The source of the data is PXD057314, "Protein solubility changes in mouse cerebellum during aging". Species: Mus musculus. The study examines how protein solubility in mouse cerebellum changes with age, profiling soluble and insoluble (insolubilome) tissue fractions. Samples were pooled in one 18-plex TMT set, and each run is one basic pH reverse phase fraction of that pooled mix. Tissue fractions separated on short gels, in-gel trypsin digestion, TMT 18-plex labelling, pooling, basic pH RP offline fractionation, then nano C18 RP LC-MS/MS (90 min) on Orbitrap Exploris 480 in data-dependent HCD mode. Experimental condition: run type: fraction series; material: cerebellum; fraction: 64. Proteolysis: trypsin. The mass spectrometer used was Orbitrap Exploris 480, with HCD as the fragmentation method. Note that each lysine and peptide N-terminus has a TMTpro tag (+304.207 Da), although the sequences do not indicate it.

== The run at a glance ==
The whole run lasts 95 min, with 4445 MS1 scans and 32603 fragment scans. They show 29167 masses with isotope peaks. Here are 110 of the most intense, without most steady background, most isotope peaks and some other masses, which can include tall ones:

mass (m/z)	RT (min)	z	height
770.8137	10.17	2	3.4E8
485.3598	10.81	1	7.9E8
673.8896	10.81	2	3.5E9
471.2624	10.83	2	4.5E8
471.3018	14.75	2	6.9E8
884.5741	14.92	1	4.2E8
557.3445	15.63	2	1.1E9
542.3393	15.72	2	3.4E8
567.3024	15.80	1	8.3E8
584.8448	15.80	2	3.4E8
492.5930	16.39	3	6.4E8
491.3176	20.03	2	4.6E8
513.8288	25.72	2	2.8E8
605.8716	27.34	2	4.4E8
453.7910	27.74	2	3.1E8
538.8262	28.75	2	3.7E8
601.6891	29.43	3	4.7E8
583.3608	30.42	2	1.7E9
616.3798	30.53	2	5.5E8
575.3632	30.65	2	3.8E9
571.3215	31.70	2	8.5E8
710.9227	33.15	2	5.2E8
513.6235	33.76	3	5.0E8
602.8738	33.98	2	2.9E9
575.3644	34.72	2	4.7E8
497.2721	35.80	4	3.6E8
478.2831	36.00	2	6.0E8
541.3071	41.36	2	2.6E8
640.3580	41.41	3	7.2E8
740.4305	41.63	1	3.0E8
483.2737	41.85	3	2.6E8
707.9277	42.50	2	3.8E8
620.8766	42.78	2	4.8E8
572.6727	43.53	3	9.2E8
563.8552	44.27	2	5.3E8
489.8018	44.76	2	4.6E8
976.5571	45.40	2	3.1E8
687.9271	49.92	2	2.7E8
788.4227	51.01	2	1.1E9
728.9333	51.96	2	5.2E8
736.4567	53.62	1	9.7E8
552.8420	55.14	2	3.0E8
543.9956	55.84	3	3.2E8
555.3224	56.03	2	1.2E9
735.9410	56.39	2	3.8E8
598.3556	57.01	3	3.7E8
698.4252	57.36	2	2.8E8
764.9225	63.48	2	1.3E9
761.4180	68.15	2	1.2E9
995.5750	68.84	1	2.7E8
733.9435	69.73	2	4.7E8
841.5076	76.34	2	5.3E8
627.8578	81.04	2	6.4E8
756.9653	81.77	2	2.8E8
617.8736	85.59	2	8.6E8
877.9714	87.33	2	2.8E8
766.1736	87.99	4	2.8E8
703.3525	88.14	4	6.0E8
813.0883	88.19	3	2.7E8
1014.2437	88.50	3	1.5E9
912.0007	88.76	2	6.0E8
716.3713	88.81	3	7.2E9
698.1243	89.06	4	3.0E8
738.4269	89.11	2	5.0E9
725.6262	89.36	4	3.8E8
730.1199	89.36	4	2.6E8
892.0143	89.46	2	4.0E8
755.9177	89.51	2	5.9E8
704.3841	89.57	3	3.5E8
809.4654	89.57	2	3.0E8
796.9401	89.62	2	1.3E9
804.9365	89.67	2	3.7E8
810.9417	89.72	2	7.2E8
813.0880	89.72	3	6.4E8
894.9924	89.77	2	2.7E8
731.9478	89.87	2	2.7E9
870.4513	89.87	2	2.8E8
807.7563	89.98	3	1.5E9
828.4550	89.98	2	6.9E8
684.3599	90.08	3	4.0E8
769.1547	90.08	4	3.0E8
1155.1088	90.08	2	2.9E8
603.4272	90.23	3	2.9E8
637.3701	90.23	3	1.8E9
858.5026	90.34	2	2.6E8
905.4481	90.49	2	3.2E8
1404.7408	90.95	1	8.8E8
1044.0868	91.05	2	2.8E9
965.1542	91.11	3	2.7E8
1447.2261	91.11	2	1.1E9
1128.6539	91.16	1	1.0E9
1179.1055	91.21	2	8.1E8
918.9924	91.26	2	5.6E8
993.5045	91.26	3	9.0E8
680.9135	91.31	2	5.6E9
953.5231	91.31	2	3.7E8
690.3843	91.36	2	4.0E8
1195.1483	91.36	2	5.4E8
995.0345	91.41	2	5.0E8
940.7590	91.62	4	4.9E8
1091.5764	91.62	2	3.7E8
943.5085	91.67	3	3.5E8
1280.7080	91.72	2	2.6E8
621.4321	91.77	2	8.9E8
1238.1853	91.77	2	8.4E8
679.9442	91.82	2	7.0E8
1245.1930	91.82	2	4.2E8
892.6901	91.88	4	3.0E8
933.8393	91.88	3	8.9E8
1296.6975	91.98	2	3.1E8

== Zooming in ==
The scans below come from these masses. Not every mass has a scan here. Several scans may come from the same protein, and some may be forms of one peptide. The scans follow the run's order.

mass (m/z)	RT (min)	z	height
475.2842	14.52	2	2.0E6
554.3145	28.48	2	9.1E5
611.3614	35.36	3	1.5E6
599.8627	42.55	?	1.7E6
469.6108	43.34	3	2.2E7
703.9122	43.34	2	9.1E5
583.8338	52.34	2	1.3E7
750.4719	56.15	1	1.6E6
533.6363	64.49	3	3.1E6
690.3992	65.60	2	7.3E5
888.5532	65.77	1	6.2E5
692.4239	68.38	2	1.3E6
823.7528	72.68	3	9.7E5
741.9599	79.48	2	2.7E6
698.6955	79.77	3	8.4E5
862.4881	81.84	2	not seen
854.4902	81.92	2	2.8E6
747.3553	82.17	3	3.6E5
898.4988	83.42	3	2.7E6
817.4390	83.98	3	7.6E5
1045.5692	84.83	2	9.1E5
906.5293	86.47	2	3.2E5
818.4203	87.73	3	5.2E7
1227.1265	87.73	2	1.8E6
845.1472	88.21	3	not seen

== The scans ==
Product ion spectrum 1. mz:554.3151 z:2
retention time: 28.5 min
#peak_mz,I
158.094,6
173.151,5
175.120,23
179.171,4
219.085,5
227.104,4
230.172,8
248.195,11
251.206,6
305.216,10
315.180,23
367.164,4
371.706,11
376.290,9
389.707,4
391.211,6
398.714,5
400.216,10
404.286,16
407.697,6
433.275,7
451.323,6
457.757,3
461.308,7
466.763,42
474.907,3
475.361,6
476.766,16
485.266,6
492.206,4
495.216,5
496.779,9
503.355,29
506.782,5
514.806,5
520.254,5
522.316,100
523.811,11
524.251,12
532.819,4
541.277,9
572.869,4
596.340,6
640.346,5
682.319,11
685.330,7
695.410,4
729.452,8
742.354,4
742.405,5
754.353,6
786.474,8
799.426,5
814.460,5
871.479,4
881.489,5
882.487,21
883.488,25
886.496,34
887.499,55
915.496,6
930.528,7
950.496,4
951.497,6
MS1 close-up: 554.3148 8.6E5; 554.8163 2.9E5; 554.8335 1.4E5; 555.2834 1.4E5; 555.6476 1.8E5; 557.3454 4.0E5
Sequence: VVPEGM[Oxidation]R (confident, 98%)
Fragment matches: 158.094: y1-NH3, 175.120: y1, 305.216: whole tag, 315.180: y3-CH4SO, 376.290: a1, 404.286: b1, 475.361: a2, 503.355: b2, 522.316: p-CH4SO(2+), 541.277: y5-CH4SO, 640.346: y6-CH4SO, 729.452: b4, 786.474: b5, 915.496: b6-H2O

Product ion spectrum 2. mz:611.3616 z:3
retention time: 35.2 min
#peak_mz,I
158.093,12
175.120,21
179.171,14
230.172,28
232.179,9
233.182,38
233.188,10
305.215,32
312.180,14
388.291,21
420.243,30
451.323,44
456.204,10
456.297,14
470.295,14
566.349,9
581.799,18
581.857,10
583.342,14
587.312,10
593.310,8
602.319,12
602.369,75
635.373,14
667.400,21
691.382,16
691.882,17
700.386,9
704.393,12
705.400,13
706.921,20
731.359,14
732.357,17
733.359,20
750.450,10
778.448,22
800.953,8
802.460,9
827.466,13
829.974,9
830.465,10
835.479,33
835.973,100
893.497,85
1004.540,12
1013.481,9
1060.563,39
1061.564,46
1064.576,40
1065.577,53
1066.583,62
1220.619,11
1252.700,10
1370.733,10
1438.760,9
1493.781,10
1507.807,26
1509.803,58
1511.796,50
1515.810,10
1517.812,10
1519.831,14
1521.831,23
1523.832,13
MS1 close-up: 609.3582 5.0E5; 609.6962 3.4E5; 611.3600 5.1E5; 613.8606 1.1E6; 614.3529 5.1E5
Sequence: DSKPETDK (probable, 95%)
Fragment matches: 305.215: whole tag, 420.243: b1, 451.323: y1, 470.295: b3(2+), 566.349: y2, 583.342: b5(2+), 667.400: y3, 691.382: b7(2+), 691.882: b7(2+) M+1, 706.921: y7(2+), 893.497: y5

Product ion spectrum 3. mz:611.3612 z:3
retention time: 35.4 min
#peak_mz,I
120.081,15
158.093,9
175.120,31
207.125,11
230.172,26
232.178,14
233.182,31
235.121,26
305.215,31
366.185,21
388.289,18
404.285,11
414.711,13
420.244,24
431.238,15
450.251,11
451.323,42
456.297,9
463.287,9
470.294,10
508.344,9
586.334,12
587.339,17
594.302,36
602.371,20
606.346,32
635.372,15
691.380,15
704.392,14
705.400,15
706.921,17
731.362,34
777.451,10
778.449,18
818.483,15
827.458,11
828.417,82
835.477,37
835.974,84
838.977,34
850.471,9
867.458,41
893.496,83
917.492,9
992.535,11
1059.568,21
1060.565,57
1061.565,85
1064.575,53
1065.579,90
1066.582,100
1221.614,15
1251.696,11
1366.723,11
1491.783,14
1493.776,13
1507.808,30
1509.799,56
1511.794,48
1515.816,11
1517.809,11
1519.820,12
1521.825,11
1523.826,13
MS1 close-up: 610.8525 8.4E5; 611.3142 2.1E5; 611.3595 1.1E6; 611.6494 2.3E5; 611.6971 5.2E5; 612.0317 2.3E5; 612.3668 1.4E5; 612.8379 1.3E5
Same precursor as scan 2 and at about the same time. Shared peaks include scan 2's b1, b3(2+), b7(2+), y1, y5 and y7(2+).
Sequence: DSKPETDK (probable, 85%); other (unlikely, 15%)
Fragment matches: 305.215: whole tag, 420.244: b1, 451.323: y1, 470.294: b3(2+), 691.380: b7(2+), 706.921: y7(2+), 893.496: y5

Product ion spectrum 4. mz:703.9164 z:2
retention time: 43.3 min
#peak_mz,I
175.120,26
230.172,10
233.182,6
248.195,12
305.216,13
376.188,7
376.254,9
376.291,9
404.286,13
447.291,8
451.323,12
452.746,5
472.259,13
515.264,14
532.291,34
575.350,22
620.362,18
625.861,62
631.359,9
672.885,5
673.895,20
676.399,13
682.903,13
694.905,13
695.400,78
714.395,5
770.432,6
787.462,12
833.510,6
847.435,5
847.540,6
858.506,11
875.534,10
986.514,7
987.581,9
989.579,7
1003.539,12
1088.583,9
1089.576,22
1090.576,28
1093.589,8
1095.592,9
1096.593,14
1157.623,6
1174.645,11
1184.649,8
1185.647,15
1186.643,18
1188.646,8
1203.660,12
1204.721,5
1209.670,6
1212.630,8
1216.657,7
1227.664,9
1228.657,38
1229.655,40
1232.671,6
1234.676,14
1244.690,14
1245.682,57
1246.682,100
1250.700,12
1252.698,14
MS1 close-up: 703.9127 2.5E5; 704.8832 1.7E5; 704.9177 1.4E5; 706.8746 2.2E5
Sequence: VSEVRPPYR (probable, 90%)
Fragment matches: 175.120: y1, 305.216: whole tag, 376.291: a1, 404.286: b1, 472.259: internal SEVR, 515.264: y4-NH3, 532.291: y4, 620.362: b3, 694.905: p-H2O(2+), 695.400: p-NH3(2+), 770.432: y6-NH3, 787.462: y6, 847.540: a5, 858.506: b5-NH3, 875.534: b5, 986.514: y8-NH3, 1003.539: y8

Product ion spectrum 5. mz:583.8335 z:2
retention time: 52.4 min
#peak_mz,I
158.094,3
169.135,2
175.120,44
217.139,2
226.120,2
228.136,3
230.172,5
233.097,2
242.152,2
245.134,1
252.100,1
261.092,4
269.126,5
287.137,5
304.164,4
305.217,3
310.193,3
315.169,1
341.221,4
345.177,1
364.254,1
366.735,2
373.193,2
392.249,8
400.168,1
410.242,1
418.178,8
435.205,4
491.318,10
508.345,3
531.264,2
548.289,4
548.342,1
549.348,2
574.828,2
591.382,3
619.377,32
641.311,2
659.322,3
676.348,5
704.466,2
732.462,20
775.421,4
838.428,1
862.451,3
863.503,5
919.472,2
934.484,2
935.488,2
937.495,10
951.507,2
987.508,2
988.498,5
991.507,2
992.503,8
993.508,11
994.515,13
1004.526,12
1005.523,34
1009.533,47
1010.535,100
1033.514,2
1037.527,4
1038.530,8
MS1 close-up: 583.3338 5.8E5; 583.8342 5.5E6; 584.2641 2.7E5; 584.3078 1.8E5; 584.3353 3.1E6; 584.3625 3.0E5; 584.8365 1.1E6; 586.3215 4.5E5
Sequence: SVQLMER (confident, 99%)
Fragment matches: 158.094: y1-NH3, 175.120: y1, 287.137: y2-NH3, 304.164: y2, 305.217: whole tag, 341.221: internal VQL, 364.254: a1, 373.193: internal QLM, 392.249: b1, 418.178: y3-NH3, 435.205: y3, 491.318: b2, 531.264: y4-NH3, 548.289: y4, 574.828: p-H2O(2+), 591.382: a3, 619.377: b3, 659.322: y5-NH3, 676.348: y5, 704.466: a4, 732.462: b4, 775.421: y6, 863.503: b5

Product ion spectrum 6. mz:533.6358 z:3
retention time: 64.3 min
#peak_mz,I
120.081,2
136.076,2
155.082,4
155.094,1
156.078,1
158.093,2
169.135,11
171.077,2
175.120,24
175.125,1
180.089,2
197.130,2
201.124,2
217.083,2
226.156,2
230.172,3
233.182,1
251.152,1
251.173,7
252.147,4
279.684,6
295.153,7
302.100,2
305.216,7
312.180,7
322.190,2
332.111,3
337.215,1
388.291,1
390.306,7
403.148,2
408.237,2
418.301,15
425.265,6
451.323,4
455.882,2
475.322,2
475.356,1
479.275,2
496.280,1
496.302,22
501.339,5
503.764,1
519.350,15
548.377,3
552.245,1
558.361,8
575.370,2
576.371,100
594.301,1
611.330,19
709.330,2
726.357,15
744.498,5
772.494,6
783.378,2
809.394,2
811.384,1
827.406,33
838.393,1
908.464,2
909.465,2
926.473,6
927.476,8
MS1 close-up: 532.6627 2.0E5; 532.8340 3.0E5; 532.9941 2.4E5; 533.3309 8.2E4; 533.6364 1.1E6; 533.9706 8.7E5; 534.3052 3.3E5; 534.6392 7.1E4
Sequence: LTGPVTDDALHR (confident, 99%)
Fragment matches: 155.082: internal GP, 158.093: y1-NH3, 169.135: internal PV-CO, 175.120: y1, 197.130: internal PV, 201.124: internal VT, 217.083: internal TD, 251.152: internal LH, 295.153: y2-NH3, 302.100: internal DDA, 305.216: whole tag, 312.180: y2, 322.190: internal ALH, 332.111: internal TDD, 390.306: a1, 403.148: internal TDDA, 408.237: y3-NH3, 418.301: b1, 425.265: y3, 479.275: y4-NH3, 496.302: y4, 501.339: b2-H2O, 519.350: b2, 548.377: a3, 558.361: b3-H2O, 576.371: b3, 594.301: y5-NH3, 611.330: y5, 709.330: y6-NH3, 726.357: y6, 744.498: a5, 772.494: b5, 809.394: y7-H2O, 827.406: y7, 908.464: y8-H2O, 909.465: y8-H2O M+1, 926.473: y8

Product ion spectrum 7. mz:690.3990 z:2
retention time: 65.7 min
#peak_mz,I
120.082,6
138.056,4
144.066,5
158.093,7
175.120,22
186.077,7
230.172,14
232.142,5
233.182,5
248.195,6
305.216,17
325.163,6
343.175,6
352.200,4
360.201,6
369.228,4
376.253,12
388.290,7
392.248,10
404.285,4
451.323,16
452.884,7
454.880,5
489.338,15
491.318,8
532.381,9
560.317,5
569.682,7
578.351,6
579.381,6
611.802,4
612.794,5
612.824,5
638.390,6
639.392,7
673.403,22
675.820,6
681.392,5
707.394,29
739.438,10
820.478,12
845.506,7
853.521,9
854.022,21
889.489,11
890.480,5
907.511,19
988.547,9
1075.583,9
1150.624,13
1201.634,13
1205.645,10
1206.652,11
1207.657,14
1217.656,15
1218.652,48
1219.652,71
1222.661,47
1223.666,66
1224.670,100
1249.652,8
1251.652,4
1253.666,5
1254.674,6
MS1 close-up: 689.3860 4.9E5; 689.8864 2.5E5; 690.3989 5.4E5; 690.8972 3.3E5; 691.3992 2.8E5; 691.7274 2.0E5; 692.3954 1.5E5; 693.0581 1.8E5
Sequence: SVSELSLQGR (confident, 99%)
Fragment matches: 158.093: y1-NH3, 175.120: y1, 232.142: y2, 305.216: whole tag, 343.175: y3-NH3, 360.201: y3, 392.248: b1, 491.318: b2, 560.317: y5, 578.351: b3, 673.403: y6, 681.392: p-H2O(2+), 707.394: b4, 820.478: b5, 907.511: b6, 988.547: y9

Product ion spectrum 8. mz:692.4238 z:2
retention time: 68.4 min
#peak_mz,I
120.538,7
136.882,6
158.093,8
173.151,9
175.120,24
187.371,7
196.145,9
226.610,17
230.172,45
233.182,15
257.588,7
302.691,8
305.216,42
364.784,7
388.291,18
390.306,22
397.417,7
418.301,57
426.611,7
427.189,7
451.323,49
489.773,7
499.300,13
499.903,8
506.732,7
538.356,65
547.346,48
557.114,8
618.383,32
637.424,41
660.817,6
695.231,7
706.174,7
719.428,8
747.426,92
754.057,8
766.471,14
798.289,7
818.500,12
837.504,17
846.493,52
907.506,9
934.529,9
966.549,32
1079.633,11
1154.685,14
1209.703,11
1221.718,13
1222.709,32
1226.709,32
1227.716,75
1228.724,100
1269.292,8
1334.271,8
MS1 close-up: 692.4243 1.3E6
Sequence: LEAEVSK (confident, 99%)
Fragment matches: 305.216: whole tag, 390.306: a1, 418.301: b1, 451.323: y1, 538.356: y2, 547.346: b2, 618.383: b3, 637.424: y3, 719.428: a4, 747.426: b4, 766.471: y4, 818.500: a5, 837.504: y5, 846.493: b5, 966.549: y6

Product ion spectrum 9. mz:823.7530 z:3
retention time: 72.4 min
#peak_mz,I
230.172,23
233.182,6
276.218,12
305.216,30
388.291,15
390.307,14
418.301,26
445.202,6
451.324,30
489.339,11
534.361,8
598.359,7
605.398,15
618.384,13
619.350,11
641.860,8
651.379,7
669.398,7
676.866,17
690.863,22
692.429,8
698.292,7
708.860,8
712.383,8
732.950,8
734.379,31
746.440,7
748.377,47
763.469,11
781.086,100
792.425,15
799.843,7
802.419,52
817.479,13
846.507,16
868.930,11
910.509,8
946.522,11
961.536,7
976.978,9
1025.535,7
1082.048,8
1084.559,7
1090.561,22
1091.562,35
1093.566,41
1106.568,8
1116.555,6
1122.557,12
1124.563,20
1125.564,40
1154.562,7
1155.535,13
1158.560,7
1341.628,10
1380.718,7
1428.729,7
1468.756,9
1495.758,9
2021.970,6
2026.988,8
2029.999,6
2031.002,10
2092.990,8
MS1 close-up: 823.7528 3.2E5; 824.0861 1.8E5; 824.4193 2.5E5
Sequence: LAEQAERYDDM[Oxidation]ASAM[Oxidation]K (confident, 99%)
Fragment matches: 305.216: whole tag, 390.307: a1, 418.301: b1, 451.324: y1, 489.339: b2, 534.361: y2-CH4SO, 598.359: y2, 605.398: y3-CH4SO, 618.384: b3, 669.398: y3, 690.863: b9(2+), 692.429: y4-CH4SO, 746.440: b4, 748.377: b10(2+), 763.469: y5-CH4SO, 802.419: p-CH4SO(3+), 817.479: b5, 910.509: y6-CH4SO, 946.522: b6, 1025.535: y7-CH4SO, 1380.718: b9, 1495.758: b10

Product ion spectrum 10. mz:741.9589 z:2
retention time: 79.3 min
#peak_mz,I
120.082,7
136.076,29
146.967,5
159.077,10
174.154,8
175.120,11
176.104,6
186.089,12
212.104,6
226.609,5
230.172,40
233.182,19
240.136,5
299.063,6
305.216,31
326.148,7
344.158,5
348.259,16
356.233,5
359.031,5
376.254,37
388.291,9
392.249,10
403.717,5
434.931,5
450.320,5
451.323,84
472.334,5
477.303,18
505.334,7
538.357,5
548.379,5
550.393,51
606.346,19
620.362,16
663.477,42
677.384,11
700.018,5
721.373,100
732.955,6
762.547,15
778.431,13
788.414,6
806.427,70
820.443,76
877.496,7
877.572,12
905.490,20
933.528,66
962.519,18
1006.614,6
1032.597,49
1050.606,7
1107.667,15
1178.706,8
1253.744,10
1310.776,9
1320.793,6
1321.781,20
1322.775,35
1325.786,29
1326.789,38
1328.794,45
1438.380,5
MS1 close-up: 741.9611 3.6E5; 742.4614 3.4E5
Sequence: ATEDVLVK (confident, 99%)
Fragment matches: 305.216: whole tag, 348.259: a1, 376.254: b1, 451.323: y1, 477.303: b2, 550.393: y2, 606.346: b3, 663.477: y3, 721.373: b4, 732.955: p-H2O(2+), 762.547: y4, 820.443: b5, 877.572: y5, 933.528: b6, 1006.614: y6, 1032.597: b7, 1107.667: y7

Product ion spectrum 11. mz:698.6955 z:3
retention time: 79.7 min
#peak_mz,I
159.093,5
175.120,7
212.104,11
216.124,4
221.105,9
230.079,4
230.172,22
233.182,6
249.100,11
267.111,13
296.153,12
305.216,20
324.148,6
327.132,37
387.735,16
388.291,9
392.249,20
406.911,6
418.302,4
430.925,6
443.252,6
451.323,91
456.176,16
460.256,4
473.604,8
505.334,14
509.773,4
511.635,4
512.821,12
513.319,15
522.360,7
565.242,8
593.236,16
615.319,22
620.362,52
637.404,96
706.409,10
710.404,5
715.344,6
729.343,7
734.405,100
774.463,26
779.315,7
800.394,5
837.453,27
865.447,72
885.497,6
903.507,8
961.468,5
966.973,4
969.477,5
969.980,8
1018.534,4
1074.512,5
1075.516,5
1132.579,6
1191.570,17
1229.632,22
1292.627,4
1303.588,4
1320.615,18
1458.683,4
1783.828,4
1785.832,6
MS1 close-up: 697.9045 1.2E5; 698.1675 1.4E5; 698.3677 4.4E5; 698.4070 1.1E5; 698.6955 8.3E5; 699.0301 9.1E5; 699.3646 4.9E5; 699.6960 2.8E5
Sequence: SLDNMPNDEHWK (confident, 99%)
Fragment matches: 159.093: imm W, 212.104: internal PN, 230.079: internal DN, 249.100: internal EH-H2O, 267.111: internal EH, 296.153: internal HW-CO, 305.216: whole tag, 324.148: internal HW, 327.132: internal PND, 387.735: y3(2+), 392.249: b1, 443.252: y4-H2O(2+), 451.323: y1, 456.176: internal PNDE, 505.334: b2, 509.773: y5(2+), 593.236: internal PNDEH, 615.319: y7(2+), 620.362: b3, 637.404: y2, 706.409: a4, 729.343: b10(2+), 734.405: b4, 774.463: y3, 779.315: internal PNDEHW, 837.453: a5, 865.447: b5, 885.497: y4-H2O, 903.507: y4, 1018.534: y5, 1132.579: y6, 1191.570: b8, 1229.632: y7, 1292.627: a9, 1303.588: b9-NH3, 1320.615: b9

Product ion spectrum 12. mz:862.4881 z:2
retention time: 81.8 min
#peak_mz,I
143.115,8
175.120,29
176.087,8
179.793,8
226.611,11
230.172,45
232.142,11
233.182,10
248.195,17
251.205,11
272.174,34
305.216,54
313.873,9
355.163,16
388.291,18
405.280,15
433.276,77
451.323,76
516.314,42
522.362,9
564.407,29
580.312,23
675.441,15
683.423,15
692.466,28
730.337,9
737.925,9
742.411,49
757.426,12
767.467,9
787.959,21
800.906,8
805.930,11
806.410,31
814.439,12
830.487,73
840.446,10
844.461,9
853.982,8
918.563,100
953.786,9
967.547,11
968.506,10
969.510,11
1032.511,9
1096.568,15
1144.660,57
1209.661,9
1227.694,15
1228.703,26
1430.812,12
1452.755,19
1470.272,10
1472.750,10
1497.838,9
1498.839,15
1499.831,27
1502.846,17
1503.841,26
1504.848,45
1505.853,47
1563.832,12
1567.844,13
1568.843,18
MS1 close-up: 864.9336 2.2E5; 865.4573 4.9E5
Sequence: QM[Oxidation]PEPEQLK (confident, 99%)
Fragment matches: 305.216: whole tag, 355.163: internal PEQ, 405.280: a1, 433.276: b1, 451.323: y1, 516.314: b2-CH4SO, 564.407: y2, 580.312: b2, 675.441: y3-NH3, 692.466: y3, 742.411: b4-CH4SO, 806.410: b4, 830.487: p-CH4SO(2+), 918.563: y5, 968.506: b6-CH4SO, 969.510: b6-CH4SO M+1, 1032.511: b6, 1096.568: b7-CH4SO, 1144.660: y7, 1227.694: y8-CH4SO

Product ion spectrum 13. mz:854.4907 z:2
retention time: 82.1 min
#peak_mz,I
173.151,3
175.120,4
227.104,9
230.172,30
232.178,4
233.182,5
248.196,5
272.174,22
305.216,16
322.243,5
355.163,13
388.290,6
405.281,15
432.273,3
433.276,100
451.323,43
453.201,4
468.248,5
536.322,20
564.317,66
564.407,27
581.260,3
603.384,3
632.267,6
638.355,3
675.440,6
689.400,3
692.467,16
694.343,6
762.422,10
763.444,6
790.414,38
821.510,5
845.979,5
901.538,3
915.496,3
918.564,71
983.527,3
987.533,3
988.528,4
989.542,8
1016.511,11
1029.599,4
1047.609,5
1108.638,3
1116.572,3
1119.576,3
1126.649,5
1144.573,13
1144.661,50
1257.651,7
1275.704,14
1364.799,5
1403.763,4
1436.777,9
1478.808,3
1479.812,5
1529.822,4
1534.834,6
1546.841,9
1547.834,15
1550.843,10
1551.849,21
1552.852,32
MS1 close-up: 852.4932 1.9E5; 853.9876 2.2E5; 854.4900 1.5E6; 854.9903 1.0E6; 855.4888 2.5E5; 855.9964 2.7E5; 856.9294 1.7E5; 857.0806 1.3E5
Relative to scan 12, the neutral mass is about 15.99 Da lighter. Shared peaks include scan 12's b1, y1, y2, y3, y5 and y7. Shifted by that mass: scan 12's b2 to 564.317, b4 to 790.414, b6 to 1016.511.
Sequence: QMPEPEQLK (confident, 99%)
Fragment matches: 227.104: internal PE, 305.216: whole tag, 355.163: internal PEQ, 405.281: a1, 433.276: b1, 451.323: y1, 453.201: internal PEPE, 468.248: internal PEQL, 536.322: a2, 564.317: b2, 564.407: y2, 581.260: internal PEPEQ, 638.355: y8(2+), 675.440: y3-NH3, 692.467: y3, 694.343: internal PEPEQL, 762.422: a4, 790.414: b4, 821.510: y4, 845.979: p-NH3(2+), 901.538: y5-NH3, 918.564: y5, 1016.511: b6, 1029.599: y6-H2O, 1047.609: y6, 1116.572: a7, 1126.649: y7-H2O, 1144.573: b7, 1144.661: y7, 1257.651: b8, 1275.704: y8

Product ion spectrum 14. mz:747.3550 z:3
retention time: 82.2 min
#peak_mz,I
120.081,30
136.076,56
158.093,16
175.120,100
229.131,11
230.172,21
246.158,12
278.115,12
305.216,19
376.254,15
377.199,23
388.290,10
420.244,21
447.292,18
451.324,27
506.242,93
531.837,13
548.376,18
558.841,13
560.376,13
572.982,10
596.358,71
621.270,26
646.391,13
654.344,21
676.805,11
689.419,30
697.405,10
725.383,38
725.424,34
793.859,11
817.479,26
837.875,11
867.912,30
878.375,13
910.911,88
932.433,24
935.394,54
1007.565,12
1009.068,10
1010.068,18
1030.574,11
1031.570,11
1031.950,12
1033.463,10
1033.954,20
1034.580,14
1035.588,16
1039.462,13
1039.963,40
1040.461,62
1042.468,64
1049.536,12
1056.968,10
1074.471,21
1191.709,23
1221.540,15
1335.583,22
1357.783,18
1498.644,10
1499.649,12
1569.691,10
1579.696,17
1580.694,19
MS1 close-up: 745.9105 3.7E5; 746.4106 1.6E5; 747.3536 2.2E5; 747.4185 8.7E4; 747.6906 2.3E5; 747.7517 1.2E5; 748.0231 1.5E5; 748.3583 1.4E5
Sequence: DFSAYNFRGQEDEMAR (confident, 99%)
Fragment matches: 120.081: imm F, 136.076: imm Y, 158.093: y1-NH3, 175.120: y1, 229.131: y2-NH3, 246.158: y2, 278.115: internal YN, 305.216: whole tag, 377.199: y3, 420.244: b1, 506.242: y4, 621.270: y5, 654.344: b3, 676.805: y11(2+), 725.383: b4, 793.859: y13(2+), 867.912: b12(2+), 878.375: y7, 910.911: y15(2+), 932.433: b13(2+), 935.394: y8, 1033.463: b15(2+), 1074.471: y9-NH3, 1221.540: y10-NH3, 1335.583: y11-NH3, 1498.644: y12-NH3, 1499.649: y12-NH3 M+1, 1569.691: y13-NH3

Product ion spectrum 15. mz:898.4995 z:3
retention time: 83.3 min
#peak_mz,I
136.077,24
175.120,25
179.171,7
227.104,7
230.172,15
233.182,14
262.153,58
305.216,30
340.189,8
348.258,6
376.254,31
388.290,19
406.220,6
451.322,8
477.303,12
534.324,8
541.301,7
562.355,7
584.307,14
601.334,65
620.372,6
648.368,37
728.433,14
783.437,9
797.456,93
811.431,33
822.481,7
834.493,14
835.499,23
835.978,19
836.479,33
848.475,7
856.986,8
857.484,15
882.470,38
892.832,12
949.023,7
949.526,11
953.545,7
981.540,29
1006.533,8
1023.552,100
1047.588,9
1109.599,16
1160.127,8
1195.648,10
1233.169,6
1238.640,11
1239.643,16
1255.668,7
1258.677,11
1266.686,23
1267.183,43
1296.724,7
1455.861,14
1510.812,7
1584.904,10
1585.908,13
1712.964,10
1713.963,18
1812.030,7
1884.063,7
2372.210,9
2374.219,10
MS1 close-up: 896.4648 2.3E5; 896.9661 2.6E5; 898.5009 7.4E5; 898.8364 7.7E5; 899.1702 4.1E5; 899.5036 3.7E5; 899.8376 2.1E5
Sequence: ATGNYAVQEKPEPVPLESR (confident, 99%)
Fragment matches: 136.077: imm Y, 175.120: y1, 227.104: internal PE, 262.153: y2, 305.216: whole tag, 340.189: internal PLE, 348.258: a1, 376.254: b1, 477.303: b2, 534.324: b3, 562.355: internal EK, 584.307: y5-NH3, 601.334: y5, 620.372: a4, 648.368: b4, 728.433: y10(2+), 783.437: a5, 797.456: y7, 811.431: b5, 835.978: b10(2+), 836.479: b10(2+) M+1, 848.475: y12-NH3(2+), 856.986: y12(2+), 857.484: y12(2+) M+1, 882.470: b6, 892.832: p-NH3(3+), 949.023: b12(2+), 949.526: b12(2+) M+1, 953.545: a7, 981.540: b7, 1006.533: y9-NH3, 1023.552: y9, 1109.599: b8, 1238.640: b9, 1239.643: b9 M+1, 1455.861: y10, 1584.904: y11, 1585.908: y11 M+1, 1712.964: y12, 1713.963: y12 M+1, 1812.030: y13

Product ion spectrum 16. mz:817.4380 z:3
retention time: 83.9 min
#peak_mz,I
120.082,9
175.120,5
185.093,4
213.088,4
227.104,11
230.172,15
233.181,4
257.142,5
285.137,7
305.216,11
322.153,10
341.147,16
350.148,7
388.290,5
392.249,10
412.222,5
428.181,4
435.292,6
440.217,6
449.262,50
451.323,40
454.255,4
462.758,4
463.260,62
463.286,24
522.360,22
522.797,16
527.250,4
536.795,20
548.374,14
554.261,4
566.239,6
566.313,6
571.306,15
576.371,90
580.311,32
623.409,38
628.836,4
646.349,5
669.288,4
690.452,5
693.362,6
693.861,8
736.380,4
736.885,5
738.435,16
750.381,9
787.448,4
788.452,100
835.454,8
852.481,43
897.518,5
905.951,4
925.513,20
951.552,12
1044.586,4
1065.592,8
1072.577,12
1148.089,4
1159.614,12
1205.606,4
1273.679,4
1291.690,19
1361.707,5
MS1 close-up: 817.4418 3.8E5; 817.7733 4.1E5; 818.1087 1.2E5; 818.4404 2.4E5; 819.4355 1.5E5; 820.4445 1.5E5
Sequence: SALPDHFSPENVNDTAK (confident, 99%)
Fragment matches: 120.082: imm F, 185.093: internal SP, 213.088: internal PD, 227.104: internal PE, 257.142: internal HF-CO, 285.137: internal HF, 305.216: whole tag, 341.147: internal PEN, 350.148: internal PDH, 392.249: b1, 428.181: internal SPEN, 435.292: a2, 440.217: internal PENV, 451.323: y1, 454.255: b6-H2O(2+), 463.260: b6(2+), 463.286: b2, 522.360: y2, 536.795: b7(2+), 548.374: a3, 554.261: internal PENVN, 571.306: b8-H2O(2+), 576.371: b3, 580.311: b8(2+), 623.409: y3, 628.836: b9(2+), 646.349: y9(2+), 669.288: internal PENVND, 693.362: b10(2+), 693.861: b10(2+) M+1, 738.435: y4, 750.381: b11(2+), 788.452: b5, 835.454: y5-NH3, 852.481: y5, 897.518: a6, 925.513: b6, 951.552: y6, 1044.586: a7, 1065.592: y7, 1072.577: b7, 1159.614: b8, 1273.679: y9-H2O, 1291.690: y9, 1361.707: y10-NH3

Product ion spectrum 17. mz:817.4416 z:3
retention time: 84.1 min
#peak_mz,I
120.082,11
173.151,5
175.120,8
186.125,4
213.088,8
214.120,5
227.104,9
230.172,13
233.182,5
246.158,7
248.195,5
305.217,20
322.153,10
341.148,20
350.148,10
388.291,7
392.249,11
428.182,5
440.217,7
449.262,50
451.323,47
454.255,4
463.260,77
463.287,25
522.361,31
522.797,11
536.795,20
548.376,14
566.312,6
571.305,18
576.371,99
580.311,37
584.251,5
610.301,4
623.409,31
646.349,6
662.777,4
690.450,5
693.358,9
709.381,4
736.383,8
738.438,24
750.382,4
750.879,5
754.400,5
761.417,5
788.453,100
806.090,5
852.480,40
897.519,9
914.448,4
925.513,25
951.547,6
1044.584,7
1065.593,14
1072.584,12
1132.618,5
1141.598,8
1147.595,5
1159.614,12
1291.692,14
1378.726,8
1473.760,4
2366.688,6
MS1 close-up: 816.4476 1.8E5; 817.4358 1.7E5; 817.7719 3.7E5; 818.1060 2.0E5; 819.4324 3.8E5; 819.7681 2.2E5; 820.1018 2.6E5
Same precursor as scan 16 and at about the same time. Recurring here: that scan's y2, y3, y4, y5, y6, y7, y9 and y9(2+).
Sequence: SALPDHFSPENVNDTAK (confident, 99%)
Fragment matches: 120.082: imm F, 186.125: internal NV-CO, 213.088: internal PD, 214.120: internal NV, 227.104: internal PE, 305.217: whole tag, 341.148: internal PEN, 350.148: internal PDH, 392.249: b1, 428.182: internal SPEN, 440.217: internal PENV, 451.323: y1, 454.255: b6-H2O(2+), 463.260: b6(2+), 463.287: b2, 522.361: y2, 536.795: b7(2+), 548.376: a3, 571.305: b8-H2O(2+), 576.371: b3, 580.311: b8(2+), 584.251: internal PDHFS, 623.409: y3, 646.349: y9(2+), 693.358: b10(2+), 738.438: y4, 750.382: b11(2+), 750.879: b11(2+) M+1, 754.400: y11-H2O(2+), 788.453: b5, 852.480: y5, 897.519: a6, 914.448: b14(2+), 925.513: b6, 951.547: y6, 1044.584: a7, 1065.593: y7, 1072.584: b7, 1141.598: b8-H2O, 1159.614: b8, 1291.692: y9, 1378.726: y10

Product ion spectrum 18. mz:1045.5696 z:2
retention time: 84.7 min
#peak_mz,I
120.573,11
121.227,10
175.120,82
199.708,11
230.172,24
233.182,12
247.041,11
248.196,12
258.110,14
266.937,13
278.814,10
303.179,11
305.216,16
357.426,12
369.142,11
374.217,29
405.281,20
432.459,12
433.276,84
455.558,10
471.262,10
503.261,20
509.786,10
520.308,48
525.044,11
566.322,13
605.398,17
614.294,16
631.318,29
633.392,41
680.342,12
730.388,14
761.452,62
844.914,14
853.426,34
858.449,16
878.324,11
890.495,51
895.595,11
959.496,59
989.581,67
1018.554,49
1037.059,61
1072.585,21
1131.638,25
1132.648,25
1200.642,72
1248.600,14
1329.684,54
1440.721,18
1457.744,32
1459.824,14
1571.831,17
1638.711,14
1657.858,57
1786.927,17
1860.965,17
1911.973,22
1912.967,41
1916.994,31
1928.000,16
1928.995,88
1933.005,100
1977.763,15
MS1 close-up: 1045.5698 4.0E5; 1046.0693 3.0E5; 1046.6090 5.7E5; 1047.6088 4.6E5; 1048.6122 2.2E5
Sequence: QSLQEQLTQVQEAQR (confident, 99%)
Fragment matches: 175.120: y1, 258.110: internal QE, 303.179: y2, 305.216: whole tag, 374.217: y3, 405.281: a1, 433.276: b1, 471.262: internal QLTQ, 503.261: y4, 520.308: b2, 605.398: a3, 614.294: y5-NH3, 631.318: y5, 633.392: b3, 730.388: y6, 761.452: b4, 858.449: y7, 890.495: b5, 959.496: y8, 1018.554: b6, 1037.059: p-NH3(2+), 1072.585: y9, 1131.638: b7, 1132.648: b7 M+1, 1200.642: y10, 1329.684: y11, 1440.721: y12-NH3, 1457.744: y12, 1459.824: b10, 1657.858: y14

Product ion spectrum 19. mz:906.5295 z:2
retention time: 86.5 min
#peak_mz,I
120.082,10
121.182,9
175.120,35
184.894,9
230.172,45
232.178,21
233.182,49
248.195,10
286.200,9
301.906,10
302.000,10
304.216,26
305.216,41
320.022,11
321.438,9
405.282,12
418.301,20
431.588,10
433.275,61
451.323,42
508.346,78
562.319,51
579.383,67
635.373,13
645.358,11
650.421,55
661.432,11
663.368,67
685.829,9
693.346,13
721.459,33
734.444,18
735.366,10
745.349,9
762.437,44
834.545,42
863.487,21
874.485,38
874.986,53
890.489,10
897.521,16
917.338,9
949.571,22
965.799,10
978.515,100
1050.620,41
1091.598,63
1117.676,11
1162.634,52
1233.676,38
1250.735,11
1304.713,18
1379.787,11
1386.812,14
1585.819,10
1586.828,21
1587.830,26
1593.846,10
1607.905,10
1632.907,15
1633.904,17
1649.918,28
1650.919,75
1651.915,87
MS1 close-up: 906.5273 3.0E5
Sequence: QETVTDLAAAGK (confident, 99%)
Fragment matches: 305.216: whole tag, 405.282: a1, 433.275: b1, 451.323: y1, 508.346: y2, 562.319: b2, 579.383: y3, 635.373: a3, 645.358: b3-H2O, 650.421: y4, 663.368: b3, 721.459: y5, 734.444: a4, 762.437: b4, 834.545: y6, 863.487: b5, 897.521: p-H2O(2+), 949.571: y7, 978.515: b6, 1050.620: y8, 1091.598: b7, 1162.634: b8, 1233.676: b9, 1250.735: y10, 1304.713: b10, 1379.787: y11

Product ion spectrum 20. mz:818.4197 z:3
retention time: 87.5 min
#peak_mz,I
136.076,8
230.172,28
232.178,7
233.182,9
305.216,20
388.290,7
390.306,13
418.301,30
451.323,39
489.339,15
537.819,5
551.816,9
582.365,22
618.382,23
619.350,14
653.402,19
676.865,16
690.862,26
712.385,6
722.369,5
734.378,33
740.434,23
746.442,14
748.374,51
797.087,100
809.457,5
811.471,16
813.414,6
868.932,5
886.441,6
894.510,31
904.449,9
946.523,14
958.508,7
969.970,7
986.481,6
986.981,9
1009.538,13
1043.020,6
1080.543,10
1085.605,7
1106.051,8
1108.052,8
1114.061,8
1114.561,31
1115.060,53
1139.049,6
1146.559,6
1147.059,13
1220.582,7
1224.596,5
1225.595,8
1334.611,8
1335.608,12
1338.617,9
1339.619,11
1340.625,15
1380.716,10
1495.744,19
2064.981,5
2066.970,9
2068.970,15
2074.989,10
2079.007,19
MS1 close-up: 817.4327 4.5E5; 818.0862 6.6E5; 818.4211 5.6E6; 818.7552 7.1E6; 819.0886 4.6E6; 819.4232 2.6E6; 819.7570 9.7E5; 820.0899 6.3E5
Relative to scan 9, the neutral mass is about 16.00 Da lighter. Shared peaks include scan 9's b3, b4, b6, b9, b9(2+), b10, b10(2+) and y1. Shifted by that mass: scan 9's y2 to 582.365, y3 to 653.402.
Sequence: LAEQAERYDDM[Oxidation]ASAMK (confident, 99%)
Fragment matches: 136.076: imm Y, 305.216: whole tag, 390.306: a1, 418.301: b1, 451.323: y1, 489.339: b2, 551.816: b7(2+), 582.365: y2, 618.382: b3, 653.402: y3, 690.862: b9(2+), 740.434: y4, 746.442: b4, 748.374: b10(2+), 797.087: p-CH4SO(3+), 811.471: y5, 894.510: y6-CH4SO, 946.523: b6, 958.508: y6, 1009.538: y7-CH4SO, 1085.605: b7-NH3, 1334.611: y9-NH3, 1335.608: y9-NH3 M+1, 1380.716: b9, 1495.744: b10

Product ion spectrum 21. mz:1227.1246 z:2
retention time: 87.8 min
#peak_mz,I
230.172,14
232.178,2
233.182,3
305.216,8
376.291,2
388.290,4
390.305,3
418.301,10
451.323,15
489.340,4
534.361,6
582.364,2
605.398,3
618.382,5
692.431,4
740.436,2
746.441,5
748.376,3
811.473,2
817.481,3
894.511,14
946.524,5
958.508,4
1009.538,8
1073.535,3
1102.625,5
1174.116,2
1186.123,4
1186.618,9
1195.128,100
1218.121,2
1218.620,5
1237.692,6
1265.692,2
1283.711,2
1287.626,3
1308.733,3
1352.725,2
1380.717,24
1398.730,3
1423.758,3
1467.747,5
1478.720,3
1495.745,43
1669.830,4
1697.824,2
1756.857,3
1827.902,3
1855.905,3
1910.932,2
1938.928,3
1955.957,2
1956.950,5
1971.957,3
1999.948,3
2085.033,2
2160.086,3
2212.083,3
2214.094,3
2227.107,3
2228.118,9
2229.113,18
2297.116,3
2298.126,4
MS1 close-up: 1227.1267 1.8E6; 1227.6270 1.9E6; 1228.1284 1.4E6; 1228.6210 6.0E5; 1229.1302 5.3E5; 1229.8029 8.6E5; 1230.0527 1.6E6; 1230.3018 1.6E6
The same neutral mass as scan 20, at another charge and at about the same time. Recurring here: that scan's b9, b10, b10(2+), y1, y2, y4, y5 and y6.
Sequence: LAEQAERYDDM[Oxidation]ASAMK (confident, 99%)
Fragment matches: 305.216: whole tag, 390.305: a1, 418.301: b1, 451.323: y1, 489.340: b2, 582.364: y2, 618.382: b3, 740.436: y4, 746.441: b4, 748.376: b10(2+), 811.473: y5, 817.481: b5, 894.511: y6-CH4SO, 946.524: b6, 958.508: y6, 1009.538: y7-CH4SO, 1073.535: y7, 1102.625: b7, 1195.128: p-CH4SO(2+), 1218.121: p-H2O(2+), 1218.620: p-NH3(2+), 1237.692: a8, 1265.692: b8, 1287.626: y9-CH4SO, 1352.725: a9, 1380.717: b9, 1467.747: a10, 1478.720: b10-NH3, 1495.745: b10, 1938.928: b15-CH4SO, 1971.957: y15-CH4SO

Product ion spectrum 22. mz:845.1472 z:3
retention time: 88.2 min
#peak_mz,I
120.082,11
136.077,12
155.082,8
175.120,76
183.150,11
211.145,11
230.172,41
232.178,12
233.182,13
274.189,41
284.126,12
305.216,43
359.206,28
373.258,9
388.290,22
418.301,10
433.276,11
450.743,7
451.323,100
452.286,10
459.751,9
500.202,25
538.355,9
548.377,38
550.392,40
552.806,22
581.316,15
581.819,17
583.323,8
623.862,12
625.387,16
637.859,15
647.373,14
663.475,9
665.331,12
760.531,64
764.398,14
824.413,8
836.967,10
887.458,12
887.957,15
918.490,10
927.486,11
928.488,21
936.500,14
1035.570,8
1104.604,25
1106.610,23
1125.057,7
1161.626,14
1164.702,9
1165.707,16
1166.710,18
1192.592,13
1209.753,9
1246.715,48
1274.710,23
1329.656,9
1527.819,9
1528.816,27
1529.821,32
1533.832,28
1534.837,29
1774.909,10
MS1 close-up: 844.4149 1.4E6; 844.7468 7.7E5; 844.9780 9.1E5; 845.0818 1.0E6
Sequence: RPVSTGSDGLPGETDPLVK (probable, 90%)
Fragment matches: 284.126: internal PGE, 305.216: whole tag, 451.323: y1, 500.202: internal PGETD, 550.392: y2, 552.806: b8(2+), 581.316: b9(2+), 581.819: b9(2+) M+1, 637.859: b10(2+), 663.475: y3, 760.531: y4, 887.458: b15(2+), 887.957: b15(2+) M+1, 1104.604: b8, 1161.626: b9, 1246.715: a10, 1274.710: b10, 1527.819: y12-NH3

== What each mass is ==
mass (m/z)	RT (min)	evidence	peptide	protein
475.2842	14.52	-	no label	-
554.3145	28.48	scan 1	VVPEGM[Oxidation]R	C3
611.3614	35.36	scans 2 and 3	DSKPETDK	Zbtb38
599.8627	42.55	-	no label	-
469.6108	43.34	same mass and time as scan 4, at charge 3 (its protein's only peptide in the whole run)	VSEVRPPYR	Purg (rests on one peptide)
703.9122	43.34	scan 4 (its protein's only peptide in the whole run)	VSEVRPPYR	Purg (rests on one peptide)
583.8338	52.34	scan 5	SVQLMER	C3
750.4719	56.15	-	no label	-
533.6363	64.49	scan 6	LTGPVTDDALHR	Rasip1
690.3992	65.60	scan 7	SVSELSLQGR	Rasip1
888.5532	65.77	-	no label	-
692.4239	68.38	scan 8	LEAEVSK	Diaph1 (or a close relative)
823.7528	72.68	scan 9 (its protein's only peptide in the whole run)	LAEQAERYDDM[Oxidation]ASAM[Oxidation]K	Ywhah (rests on one peptide)
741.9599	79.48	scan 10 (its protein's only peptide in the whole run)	ATEDVLVK	Clstn1 (rests on one peptide)
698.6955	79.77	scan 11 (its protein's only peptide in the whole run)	SLDNMPNDEHWK	Fbxo33 (rests on one peptide)
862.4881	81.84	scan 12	QM[Oxidation]PEPEQLK	Diaph1
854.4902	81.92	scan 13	QMPEPEQLK	Diaph1
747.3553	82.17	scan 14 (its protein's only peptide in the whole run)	DFSAYNFRGQEDEMAR	Ctso (rests on one peptide)
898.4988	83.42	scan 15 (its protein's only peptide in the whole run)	ATGNYAVQEKPEPVPLESR	Nacc2 (rests on one peptide)
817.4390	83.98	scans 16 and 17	SALPDHFSPENVNDTAK	Vps35l
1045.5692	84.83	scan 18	QSLQEQLTQVQEAQR	Cdc42bpg
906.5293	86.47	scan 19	QETVTDLAAAGK	Zbtb38
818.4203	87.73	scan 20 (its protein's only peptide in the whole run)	LAEQAERYDDM[Oxidation]ASAMK	Ywhah (rests on one peptide)
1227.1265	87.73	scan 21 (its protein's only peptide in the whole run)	LAEQAERYDDM[Oxidation]ASAMK	Ywhah (rests on one peptide)
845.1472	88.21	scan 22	RPVSTGSDGLPGETDPLVK	Cdc42bpg

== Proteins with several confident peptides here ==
- Scans 1 and 5: 2 peptides of Complement C3 (C3, P01027). These scans cover residues 671-677 and 931-937 of its 1663 residues.
- Scans 2, 3 and 19: 2 peptides of Zinc finger and BTB domain-containing protein 38 (Zbtb38, Q3LR78). These scans cover residues 101-112 and 754-761 of its 1197 residues.
- Scans 6 and 7: 2 peptides of Ras-interacting protein 1 (Rasip1, Q3U0S6). These scans cover residues 320-329 and 919-930 of its 961 residues.
- Scans 8, 12 and 13: 2 peptides of Protein diaphanous homolog 1 (Diaph1, O08808). These scans cover residues 528-534 and 880-888 of its 1255 residues. 1 of the peptides could also come from a close relative.
- Scans 18 and 22: 2 peptides of Serine/threonine-protein kinase MRCK gamma (Cdc42bpg, Q80UW5). These scans cover residues 756-770 and 1488-1506 of its 1551 residues.